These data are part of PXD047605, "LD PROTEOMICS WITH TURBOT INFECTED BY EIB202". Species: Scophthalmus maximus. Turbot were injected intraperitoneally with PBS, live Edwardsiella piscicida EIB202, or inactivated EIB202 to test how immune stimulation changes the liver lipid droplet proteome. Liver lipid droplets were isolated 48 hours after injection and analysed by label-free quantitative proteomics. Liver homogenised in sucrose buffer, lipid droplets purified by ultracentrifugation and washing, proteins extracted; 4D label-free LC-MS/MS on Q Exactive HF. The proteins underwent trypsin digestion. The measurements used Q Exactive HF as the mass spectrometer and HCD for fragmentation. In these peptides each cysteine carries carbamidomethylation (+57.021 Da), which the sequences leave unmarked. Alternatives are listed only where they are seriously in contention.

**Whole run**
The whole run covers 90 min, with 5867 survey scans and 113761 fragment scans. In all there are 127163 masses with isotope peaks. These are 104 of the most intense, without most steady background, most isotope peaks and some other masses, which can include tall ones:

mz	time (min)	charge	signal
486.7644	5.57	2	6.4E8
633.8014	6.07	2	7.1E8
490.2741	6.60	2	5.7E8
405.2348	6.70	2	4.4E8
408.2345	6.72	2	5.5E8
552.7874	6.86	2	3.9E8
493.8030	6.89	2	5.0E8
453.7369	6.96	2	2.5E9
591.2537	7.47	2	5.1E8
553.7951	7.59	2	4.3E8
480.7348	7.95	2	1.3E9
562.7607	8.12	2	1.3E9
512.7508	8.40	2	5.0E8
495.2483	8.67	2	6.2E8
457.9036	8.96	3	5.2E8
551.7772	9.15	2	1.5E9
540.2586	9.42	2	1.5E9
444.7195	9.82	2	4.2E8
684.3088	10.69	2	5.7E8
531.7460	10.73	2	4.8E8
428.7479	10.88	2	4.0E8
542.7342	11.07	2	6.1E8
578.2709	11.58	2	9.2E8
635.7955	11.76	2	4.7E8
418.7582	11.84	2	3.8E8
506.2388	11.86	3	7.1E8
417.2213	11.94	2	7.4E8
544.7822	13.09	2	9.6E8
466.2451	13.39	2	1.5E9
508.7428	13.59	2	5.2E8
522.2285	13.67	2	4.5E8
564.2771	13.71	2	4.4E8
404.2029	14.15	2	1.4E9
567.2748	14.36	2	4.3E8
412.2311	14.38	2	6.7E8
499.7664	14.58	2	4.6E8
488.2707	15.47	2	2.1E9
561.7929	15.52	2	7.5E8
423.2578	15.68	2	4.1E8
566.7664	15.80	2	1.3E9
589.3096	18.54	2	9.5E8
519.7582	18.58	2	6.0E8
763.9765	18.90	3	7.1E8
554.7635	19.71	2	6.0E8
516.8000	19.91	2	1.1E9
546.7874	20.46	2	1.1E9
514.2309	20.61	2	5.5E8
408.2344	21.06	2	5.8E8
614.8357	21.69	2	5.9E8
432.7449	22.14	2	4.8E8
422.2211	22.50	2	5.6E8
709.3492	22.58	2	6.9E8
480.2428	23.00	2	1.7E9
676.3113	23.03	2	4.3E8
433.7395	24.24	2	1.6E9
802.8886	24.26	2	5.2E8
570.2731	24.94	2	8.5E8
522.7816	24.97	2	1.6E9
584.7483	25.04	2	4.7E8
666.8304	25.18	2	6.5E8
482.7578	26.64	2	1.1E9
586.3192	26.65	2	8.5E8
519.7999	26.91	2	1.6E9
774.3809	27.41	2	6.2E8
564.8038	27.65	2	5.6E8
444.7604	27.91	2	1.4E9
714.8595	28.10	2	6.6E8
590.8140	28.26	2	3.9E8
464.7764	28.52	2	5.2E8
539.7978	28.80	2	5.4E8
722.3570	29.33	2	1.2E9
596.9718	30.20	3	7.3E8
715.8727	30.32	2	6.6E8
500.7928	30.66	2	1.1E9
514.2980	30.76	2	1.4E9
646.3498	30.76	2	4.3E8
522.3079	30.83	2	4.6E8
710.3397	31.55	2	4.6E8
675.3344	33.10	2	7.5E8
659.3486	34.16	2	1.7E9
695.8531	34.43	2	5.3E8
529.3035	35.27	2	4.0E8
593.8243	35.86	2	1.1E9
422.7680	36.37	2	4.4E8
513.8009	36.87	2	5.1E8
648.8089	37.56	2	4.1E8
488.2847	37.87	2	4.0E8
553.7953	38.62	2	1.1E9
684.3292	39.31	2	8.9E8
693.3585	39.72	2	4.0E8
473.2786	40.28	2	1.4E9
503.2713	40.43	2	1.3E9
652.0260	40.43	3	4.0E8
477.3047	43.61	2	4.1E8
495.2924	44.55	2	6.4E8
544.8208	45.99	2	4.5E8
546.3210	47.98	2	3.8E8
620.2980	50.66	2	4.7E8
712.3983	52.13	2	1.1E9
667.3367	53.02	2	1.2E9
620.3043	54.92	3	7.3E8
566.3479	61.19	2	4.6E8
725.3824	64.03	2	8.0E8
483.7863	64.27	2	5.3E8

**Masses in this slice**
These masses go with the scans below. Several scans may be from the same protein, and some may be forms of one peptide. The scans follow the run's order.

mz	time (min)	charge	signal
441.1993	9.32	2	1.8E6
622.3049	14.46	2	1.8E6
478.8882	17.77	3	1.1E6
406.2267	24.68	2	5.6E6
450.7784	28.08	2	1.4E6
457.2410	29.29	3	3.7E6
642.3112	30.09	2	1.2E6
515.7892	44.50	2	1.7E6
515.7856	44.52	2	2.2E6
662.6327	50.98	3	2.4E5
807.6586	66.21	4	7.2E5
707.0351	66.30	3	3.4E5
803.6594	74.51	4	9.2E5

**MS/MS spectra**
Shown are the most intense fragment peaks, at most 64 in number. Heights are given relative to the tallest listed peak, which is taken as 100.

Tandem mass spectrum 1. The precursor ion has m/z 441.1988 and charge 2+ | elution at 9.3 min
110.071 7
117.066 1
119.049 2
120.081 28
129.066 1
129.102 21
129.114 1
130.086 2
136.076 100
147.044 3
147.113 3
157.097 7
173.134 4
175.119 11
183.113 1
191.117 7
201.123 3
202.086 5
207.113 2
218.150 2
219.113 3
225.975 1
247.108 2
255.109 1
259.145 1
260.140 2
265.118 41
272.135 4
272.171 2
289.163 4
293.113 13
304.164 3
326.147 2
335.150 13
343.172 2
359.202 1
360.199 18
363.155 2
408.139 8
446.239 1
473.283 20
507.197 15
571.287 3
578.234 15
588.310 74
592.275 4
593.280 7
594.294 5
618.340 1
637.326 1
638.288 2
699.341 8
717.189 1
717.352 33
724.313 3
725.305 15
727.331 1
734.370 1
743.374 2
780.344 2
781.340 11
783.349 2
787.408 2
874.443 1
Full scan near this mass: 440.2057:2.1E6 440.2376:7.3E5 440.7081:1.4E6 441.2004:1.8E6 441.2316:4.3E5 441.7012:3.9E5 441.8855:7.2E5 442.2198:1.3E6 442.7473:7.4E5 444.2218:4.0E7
Assigned peaks:
y1: 175.119
y2: 335.150
y4: 507.197
y5: 578.234
y6: 725.305
y6(2+): 363.155
b2: 157.097
b3: 304.164
a2: 129.102
imm(F): 120.081
imm(R): 129.114
Assignment: GVFAGDCR (prob. 99%)
From: Protoporphyrinogen oxidase (SMAX5B_013678, A0A2U9AZM0)

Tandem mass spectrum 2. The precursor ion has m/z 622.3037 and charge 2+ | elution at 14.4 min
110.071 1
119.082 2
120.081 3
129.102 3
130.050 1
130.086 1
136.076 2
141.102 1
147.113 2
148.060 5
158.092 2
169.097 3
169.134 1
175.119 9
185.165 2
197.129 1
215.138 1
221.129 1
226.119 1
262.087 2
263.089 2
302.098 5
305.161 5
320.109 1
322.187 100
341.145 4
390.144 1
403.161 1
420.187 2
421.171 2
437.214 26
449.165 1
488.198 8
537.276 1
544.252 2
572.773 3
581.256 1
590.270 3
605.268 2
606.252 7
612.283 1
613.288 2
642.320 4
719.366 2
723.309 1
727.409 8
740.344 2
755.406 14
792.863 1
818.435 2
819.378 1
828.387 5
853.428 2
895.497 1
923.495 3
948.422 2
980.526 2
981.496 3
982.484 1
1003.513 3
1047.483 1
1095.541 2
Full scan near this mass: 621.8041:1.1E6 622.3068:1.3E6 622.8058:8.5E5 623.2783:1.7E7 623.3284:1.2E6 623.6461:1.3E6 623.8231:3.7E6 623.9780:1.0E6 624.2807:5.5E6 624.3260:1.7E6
Assigned peaks:
y1: 147.113
y7: 819.378
y8: 948.422
y9: 1047.483
y10(2+): 572.773
b2: 197.129
b7: 740.344
y1-H2O: 129.102
y1-NH3: 130.086
a2: 169.134
Assignment: VPVEEEGDELK (prob. 85%)
From: Gem-associated protein 6 (gemin6, A0A2U9BM96)
Another precursor seems to contribute: RIEENLPAGDE/2 at m/z 621.80, with y1 148.060, y2 263.089, y3 320.109, y5 488.198, b5 642.320, b6 755.406, b8 923.495, b10 1095.541

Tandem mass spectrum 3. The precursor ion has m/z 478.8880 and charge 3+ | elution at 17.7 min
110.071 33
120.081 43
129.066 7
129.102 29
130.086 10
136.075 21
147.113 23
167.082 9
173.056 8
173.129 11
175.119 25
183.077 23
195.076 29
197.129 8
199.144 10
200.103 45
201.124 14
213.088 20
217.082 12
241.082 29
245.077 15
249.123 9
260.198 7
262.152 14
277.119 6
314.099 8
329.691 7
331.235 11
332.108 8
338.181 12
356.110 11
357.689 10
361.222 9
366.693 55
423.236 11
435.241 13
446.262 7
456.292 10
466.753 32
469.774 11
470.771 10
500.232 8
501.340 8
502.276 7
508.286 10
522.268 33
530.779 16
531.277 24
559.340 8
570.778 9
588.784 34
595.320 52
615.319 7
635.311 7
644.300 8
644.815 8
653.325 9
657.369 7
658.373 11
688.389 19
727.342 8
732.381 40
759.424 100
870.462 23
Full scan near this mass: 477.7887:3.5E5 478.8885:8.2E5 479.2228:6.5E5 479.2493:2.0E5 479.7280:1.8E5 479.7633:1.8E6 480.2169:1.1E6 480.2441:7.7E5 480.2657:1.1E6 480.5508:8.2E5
Assigned peaks:
y1: 175.119
y2: 262.152
y3: 361.222
y4: 508.286
y5: 595.320
y6: 732.381
y6(2+): 366.693
y7(2+): 423.236
y8(2+): 466.753
y9(2+): 531.277
y10(2+): 588.784
y6-H2O(2+): 357.689
y9-H2O(2+): 522.268
y11-H2O(2+): 644.300
b2-H2O: 241.082
b3-H2O: 356.110
int(SI-CO): 173.129
int(SI): 201.124
int(ES): 217.082
int(ED): 245.077
int(DES-H2O): 314.099
int(DES): 332.108
int(SIH): 338.181
imm(H): 110.071
imm(F): 120.081
Assignment: EEDESIHSFVSR (prob. 99%)
From: Protoporphyrinogen oxidase (SMAX5B_013678, A0A2U9AZM0)
Another precursor seems to contribute: AQAELDALK/2 at m/z 479.76, with y1 147.113, b2 200.103, y2 260.198, y3 331.235, y4 446.262, y6 688.389, y7 759.424

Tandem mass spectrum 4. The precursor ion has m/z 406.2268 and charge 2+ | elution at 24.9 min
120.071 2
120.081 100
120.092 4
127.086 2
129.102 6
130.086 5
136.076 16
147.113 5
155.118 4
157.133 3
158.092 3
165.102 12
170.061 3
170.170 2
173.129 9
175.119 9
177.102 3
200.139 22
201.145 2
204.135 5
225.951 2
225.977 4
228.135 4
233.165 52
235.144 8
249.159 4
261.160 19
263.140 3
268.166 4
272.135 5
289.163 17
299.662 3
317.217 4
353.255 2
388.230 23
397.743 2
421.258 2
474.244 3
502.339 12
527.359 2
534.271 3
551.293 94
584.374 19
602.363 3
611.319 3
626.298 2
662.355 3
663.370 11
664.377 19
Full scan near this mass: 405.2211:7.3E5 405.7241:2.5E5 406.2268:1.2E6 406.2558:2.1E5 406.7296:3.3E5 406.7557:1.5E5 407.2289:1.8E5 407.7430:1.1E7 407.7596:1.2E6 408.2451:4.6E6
Assigned peaks:
y1: 175.119
y3: 289.163
y4: 388.230
y5: 551.293
y6: 664.377
b2: 261.160
y1-NH3: 158.092
y3-NH3: 272.135
y5-NH3: 534.271
a2: 233.165
int(YV-CO): 235.144
int(YV): 263.140
imm(F): 120.081
imm(Y): 136.076
Assignment: FLYVGGR (prob. 90%)
From: Protoporphyrinogen oxidase (SMAX5B_013678, A0A2U9AZM0)

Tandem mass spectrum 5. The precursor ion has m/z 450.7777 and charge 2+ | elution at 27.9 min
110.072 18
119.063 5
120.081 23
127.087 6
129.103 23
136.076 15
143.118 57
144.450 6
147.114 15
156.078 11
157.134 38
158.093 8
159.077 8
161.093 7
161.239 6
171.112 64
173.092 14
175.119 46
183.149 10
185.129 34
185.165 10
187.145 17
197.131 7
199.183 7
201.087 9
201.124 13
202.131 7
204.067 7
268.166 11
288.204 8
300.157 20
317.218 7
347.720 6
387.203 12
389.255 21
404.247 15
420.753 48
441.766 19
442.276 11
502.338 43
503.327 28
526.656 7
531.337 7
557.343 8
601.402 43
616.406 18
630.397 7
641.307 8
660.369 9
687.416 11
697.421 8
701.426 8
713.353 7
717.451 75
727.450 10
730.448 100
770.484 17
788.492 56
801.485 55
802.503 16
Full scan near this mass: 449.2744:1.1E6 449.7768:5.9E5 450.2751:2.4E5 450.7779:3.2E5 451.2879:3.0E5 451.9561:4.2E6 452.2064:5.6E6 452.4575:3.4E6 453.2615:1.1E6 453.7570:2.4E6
Assigned peaks:
y1: 175.119
y2: 288.204
y3: 389.255
y4: 502.338
y5: 601.402
y6: 730.448
y7: 801.485
b2: 171.112
b3: 300.157
y1-NH3: 158.093
a2: 143.118
parent-H2O(2+): 441.766
Assignment: VAEVLTIR (prob. 99%)
From: Gem-associated protein 6 (gemin6, A0A2U9BM96)

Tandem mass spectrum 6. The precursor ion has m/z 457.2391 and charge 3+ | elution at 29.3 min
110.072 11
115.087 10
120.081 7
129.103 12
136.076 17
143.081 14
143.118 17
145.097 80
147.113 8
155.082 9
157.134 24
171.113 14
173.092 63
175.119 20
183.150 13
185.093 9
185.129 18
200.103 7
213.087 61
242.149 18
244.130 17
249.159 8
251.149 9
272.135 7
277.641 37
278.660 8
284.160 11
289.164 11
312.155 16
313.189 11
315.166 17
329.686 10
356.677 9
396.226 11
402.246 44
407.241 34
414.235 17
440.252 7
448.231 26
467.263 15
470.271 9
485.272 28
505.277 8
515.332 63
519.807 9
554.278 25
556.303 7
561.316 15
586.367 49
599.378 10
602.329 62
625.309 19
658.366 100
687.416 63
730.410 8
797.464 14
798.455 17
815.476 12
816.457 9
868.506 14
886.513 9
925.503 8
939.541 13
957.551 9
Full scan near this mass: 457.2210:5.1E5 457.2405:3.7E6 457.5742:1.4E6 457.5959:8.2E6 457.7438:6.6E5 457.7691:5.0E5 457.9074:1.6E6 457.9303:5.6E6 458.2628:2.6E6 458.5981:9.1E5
Assigned peaks:
y1: 175.119
y3: 448.231
y4: 561.316
y5: 658.366
y5(2+): 329.686
b2: 251.149
b4: 407.241
b5: 554.278
b5(2+): 277.641
b6: 625.309
b7(2+): 356.677
imm(H): 110.072
Assignment: HLGVM(ox)ASPIWSR (prob. 99%)
From: Protoporphyrinogen oxidase (SMAX5B_013678, A0A2U9AZM0)
Another precursor seems to contribute: TAAAVAAQTAILNR/3 at m/z 457.60, with b2 173.092, b3 244.130, y2 289.164, b4 315.166, y3 402.246, b5 414.235, b6 485.272, y4 515.332, y5 586.367, y6 687.416, y7 815.476, y8 886.513, y9 957.551

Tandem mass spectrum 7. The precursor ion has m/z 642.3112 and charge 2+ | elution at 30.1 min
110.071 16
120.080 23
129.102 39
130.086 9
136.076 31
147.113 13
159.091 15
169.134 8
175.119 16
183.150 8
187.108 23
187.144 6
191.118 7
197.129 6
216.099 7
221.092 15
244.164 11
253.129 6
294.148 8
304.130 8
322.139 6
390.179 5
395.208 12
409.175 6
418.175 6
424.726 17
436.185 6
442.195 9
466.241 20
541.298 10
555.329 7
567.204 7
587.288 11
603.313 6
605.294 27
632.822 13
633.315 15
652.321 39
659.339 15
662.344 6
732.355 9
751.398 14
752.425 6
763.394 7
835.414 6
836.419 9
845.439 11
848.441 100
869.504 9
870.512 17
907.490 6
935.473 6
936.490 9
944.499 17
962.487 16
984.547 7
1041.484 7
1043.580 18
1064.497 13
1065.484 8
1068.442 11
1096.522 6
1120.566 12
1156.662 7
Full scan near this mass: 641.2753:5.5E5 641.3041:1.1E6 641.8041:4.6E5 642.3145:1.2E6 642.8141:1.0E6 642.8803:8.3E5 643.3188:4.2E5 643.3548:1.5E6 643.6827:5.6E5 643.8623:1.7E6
Assigned peaks:
y1: 175.119
y3: 395.208
y4: 466.241
y5: 652.321
y6: 751.398
y7: 848.441
y7(2+): 424.726
y8: 962.487
y10: 1120.566
b2: 221.092
b3: 322.139
b4: 436.185
b3-H2O: 304.130
b4-H2O: 418.175
a3: 294.148
parent-H2O(2+): 633.315
int(PV-CO): 169.134
int(PV): 197.129
int(TN): 216.099
imm(Y): 136.076
imm(W): 159.091
Assignment: YGTNPVWAGYR (prob. 99%)
From: Small ribosomal subunit protein mS40 (MRPS18B, A0A8D3BGS5)
Another precursor seems to contribute: KLVVLEGELER/2 at m/z 642.88, with y5 603.313, y6 732.355, y7 845.439, y9 1043.580, y10 1156.662

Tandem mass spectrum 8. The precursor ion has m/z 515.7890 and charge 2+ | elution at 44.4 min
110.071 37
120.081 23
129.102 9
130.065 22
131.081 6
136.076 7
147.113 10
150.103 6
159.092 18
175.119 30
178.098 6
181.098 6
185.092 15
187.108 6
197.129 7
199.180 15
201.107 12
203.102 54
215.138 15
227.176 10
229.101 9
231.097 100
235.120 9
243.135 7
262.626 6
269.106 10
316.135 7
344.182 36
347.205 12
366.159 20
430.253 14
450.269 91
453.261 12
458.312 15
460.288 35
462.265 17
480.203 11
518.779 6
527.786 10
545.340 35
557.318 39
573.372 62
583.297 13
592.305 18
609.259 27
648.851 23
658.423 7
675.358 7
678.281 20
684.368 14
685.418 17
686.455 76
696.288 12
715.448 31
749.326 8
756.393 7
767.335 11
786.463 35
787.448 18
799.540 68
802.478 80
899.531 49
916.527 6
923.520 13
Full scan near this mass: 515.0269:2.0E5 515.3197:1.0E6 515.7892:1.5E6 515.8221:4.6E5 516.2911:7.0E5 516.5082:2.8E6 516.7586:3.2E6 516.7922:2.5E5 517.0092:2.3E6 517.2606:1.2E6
Assigned peaks:
y1: 175.119
y4: 458.312
y5: 545.340
y6: 658.423
y7: 715.448
y8: 802.478
y9: 899.531
y9(2+): 450.269
b2: 229.101
b3: 316.135
a2: 201.107
Assignment: MPSGISGLLR (prob. 99%)
From: Protoporphyrinogen oxidase (SMAX5B_013678, A0A2U9AZM0)
Another precursor seems to contribute: TEIIILATR/2 at m/z 515.32, with b2 231.097, b3 344.182, y3 347.205, y4 460.288, y5 573.372, y6 686.455, y7 799.540

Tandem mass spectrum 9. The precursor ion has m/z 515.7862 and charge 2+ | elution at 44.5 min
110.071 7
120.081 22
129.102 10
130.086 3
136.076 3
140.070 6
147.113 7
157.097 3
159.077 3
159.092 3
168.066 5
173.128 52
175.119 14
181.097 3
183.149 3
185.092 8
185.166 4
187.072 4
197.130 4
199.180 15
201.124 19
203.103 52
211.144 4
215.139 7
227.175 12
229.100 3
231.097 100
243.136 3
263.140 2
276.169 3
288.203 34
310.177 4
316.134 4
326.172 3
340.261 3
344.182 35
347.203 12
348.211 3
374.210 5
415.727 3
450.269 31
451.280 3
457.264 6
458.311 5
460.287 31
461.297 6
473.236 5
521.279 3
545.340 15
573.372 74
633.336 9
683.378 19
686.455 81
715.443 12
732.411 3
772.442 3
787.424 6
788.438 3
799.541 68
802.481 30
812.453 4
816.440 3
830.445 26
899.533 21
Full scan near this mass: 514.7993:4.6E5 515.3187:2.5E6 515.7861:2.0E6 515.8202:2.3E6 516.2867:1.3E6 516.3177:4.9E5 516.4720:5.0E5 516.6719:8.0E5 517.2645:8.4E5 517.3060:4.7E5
Same precursor as scan 8 and at about the same time. Shared peaks include scan 8's b3, y1, y4, y5, y7, y8, y9 and y9(2+).
Assigned peaks:
y1: 175.119
y2: 288.203
y4: 458.311
y5: 545.340
y7: 715.443
y8: 802.481
y9: 899.533
y9(2+): 450.269
b2: 229.100
b3: 316.134
Assignment: MPSGISGLLR (prob. 90%)
From: Protoporphyrinogen oxidase (SMAX5B_013678, A0A2U9AZM0)
Another precursor seems to contribute: TEIIILATR/2 at m/z 515.32, with b2 231.097, y2 276.169, b3 344.182, y3 347.203, b4 457.264, y4 460.287, y5 573.372, y6 686.455, y7 799.541

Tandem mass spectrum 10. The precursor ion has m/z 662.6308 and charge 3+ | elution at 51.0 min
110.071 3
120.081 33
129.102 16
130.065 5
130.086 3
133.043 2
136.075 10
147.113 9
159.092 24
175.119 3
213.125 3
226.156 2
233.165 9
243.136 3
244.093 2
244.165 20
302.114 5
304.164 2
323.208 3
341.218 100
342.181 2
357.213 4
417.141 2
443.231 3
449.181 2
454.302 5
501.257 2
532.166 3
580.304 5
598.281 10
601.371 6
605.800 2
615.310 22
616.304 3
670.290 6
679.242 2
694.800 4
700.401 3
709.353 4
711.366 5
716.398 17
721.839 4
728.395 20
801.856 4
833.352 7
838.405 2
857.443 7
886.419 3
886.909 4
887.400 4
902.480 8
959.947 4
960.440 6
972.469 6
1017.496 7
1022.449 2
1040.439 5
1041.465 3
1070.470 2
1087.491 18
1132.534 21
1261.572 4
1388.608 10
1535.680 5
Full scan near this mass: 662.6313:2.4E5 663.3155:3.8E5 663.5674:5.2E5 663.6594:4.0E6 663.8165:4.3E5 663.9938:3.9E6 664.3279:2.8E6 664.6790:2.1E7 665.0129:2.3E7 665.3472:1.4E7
Assigned peaks:
y1: 175.119
y2: 304.164
y4: 580.304
y5: 709.353
y6: 838.405
y8: 1040.439
b5: 670.290
b6: 833.352
y8-H2O: 1022.449
b11-H2O(2+): 694.800
imm(Y): 136.075
imm(W): 159.092
Assignment: DRPWDYLDSEEYIER (prob. 90%)
From: Small ribosomal subunit protein mS40 (MRPS18B, A0A8D3BGS5)

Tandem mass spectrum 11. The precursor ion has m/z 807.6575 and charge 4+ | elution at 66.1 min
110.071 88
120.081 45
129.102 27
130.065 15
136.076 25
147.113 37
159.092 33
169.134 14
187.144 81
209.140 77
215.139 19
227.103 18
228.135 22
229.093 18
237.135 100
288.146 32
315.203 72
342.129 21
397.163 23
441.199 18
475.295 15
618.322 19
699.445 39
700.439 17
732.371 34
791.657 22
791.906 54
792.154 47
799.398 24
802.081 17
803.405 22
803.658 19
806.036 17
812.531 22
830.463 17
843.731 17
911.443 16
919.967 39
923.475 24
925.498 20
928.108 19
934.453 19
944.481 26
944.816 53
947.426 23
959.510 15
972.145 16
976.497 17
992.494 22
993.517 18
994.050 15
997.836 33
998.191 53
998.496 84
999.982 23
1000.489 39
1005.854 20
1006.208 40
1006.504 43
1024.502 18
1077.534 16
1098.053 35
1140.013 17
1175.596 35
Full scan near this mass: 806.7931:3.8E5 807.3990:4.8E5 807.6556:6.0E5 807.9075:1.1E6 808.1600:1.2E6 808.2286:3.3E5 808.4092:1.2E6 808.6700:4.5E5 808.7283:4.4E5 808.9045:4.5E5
Assigned peaks:
y1: 147.113
y3: 315.203
y7: 699.445
y8: 812.531
y9(2+): 475.295
y19(2+): 993.517
y27(3+): 944.481
y28(3+): 997.836
b2: 237.135
b3: 397.163
b21(2+): 1140.013
b22(3+): 806.036
b23(3+): 843.731
y1-H2O: 129.102
a2: 209.140
parent-CH4SO(4+): 791.657
parent-NH3(4+): 803.405
imm(H): 110.071
imm(W): 159.092
parent-CH4SO(4+) isotope: 791.906
parent-CH4SO(4+) 2nd isotope: 792.154
parent-NH3(4+) isotope: 803.658
y27(3+) isotope: 944.816
Assignment: HVCPSASGWM(ox)IHLEDGVISADHIISALPAK (prob. 90%)
From: Protoporphyrinogen oxidase (SMAX5B_013678, A0A2U9AZM0)

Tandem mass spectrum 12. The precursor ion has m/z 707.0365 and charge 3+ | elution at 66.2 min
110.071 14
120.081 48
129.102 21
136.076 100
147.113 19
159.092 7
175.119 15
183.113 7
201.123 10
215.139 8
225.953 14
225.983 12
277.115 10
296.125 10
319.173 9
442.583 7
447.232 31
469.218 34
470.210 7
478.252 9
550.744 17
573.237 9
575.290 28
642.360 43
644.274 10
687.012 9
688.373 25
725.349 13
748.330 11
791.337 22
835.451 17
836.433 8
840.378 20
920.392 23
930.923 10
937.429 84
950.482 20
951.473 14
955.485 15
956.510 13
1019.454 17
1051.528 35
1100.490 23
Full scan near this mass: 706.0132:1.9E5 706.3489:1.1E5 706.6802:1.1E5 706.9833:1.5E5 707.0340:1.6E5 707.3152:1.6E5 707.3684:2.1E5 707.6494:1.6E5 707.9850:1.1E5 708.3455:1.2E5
Assigned peaks:
y1: 175.119
y3: 319.173
y4: 447.232
y5: 575.290
y6: 688.373
y7: 835.451
y8: 950.482
y9: 1051.528
b6: 642.360
b9: 955.485
b9(2+): 478.252
imm(F): 120.081
Assignment: RGVESLPESITDFLQQSGR (prob. 90%)
From: Protoporphyrinogen oxidase (SMAX5B_013678, A0A2U9AZM0)

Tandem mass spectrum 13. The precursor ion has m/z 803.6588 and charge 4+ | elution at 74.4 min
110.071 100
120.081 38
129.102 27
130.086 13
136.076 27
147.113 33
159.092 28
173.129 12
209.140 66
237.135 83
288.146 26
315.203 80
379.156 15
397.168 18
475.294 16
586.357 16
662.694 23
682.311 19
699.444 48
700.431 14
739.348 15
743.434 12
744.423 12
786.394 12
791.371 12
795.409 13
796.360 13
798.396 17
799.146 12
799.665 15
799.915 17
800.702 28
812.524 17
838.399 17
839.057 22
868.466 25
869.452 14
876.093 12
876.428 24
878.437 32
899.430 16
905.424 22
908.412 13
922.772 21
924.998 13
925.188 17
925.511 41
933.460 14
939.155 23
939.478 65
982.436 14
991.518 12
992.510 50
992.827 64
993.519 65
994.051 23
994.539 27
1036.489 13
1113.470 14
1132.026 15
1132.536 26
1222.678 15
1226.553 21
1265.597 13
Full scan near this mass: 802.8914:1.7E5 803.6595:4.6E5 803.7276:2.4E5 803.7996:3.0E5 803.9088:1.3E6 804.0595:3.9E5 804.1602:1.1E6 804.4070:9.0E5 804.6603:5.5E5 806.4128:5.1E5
Compared with scan 11, the neutral mass is about 15.99 Da lighter. The peaks in common include that scan's b2, b3, y1, y3, y7, y8, y9(2+) and y19(2+). Moved by the same mass, divided by the ion's charge: that scan's b21(2+) to 1132.026, b22(3+) to 800.702, b23(3+) to 838.399, y27(3+) to 939.155, y28(3+) to 992.510.
Assigned peaks:
y1: 147.113
y3: 315.203
y6: 586.357
y7: 699.444
y8: 812.524
y9(2+): 475.294
y12: 1222.678
y17(2+): 868.466
y18(2+): 924.998
y19(2+): 993.519
y19(3+): 662.694
y27(3+): 939.155
y28(3+): 992.510
b2: 237.135
b3: 397.168
b9: 982.436
b10: 1113.470
b11: 1226.553
b12(2+): 682.311
b21(2+): 1132.026
b22(3+): 800.702
b23(3+): 838.399
b24(3+): 876.093
y1-H2O: 129.102
y1-NH3: 130.086
b3-H2O: 379.156
a2: 209.140
parent-H2O(4+): 799.146
imm(H): 110.071
imm(W): 159.092
b24(3+) isotope: 876.428
b21(2+) isotope: 1132.536
Assignment: HVCPSASGWMIHLEDGVISADHIISALPAK (prob. 90%)
From: Protoporphyrinogen oxidase (SMAX5B_013678, A0A2U9AZM0)

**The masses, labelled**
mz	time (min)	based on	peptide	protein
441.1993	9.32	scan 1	GVFAGDCR	Protoporphyrinogen oxidase (A0A2U9AZM0)
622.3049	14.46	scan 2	VPVEEEGDELK	gemin6
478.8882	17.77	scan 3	EEDESIHSFVSR	Protoporphyrinogen oxidase (A0A2U9AZM0)
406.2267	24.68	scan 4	FLYVGGR	Protoporphyrinogen oxidase (A0A2U9AZM0)
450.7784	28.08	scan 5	VAEVLTIR	gemin6
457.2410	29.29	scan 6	HLGVM(ox)ASPIWSR	Protoporphyrinogen oxidase (A0A2U9AZM0)
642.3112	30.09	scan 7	YGTNPVWAGYR	MRPS18B
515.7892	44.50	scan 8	MPSGISGLLR	Protoporphyrinogen oxidase (A0A2U9AZM0)
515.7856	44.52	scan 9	MPSGISGLLR	Protoporphyrinogen oxidase (A0A2U9AZM0)
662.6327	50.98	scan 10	DRPWDYLDSEEYIER	MRPS18B
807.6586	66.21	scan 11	HVCPSASGWM(ox)IHLEDGVISADHIISALPAK	Protoporphyrinogen oxidase (A0A2U9AZM0)
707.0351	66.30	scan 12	RGVESLPESITDFLQQSGR	Protoporphyrinogen oxidase (A0A2U9AZM0)
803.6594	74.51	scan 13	HVCPSASGWMIHLEDGVISADHIISALPAK	Protoporphyrinogen oxidase (A0A2U9AZM0)

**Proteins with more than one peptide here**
- Scans 1, 3, 4, 6, 8, 9, 11, 12 and 13: 7 peptides of Protoporphyrinogen oxidase (SMAX5B_013678, A0A2U9AZM0). These scans cover residues 105-111, 115-124, 148-159, 176-183, 239-257, 268-297 and 409-420 of its 505 residues.
- Scans 2 and 5: 2 peptides of Gem-associated protein 6 (gemin6, A0A2U9BM96). These scans cover residues 116-134 of its 165 residues.
- Scans 7 and 10: 2 peptides of Small ribosomal subunit protein mS40 (MRPS18B, A0A8D3BGS5). These scans cover residues 82-107 of its 254 residues.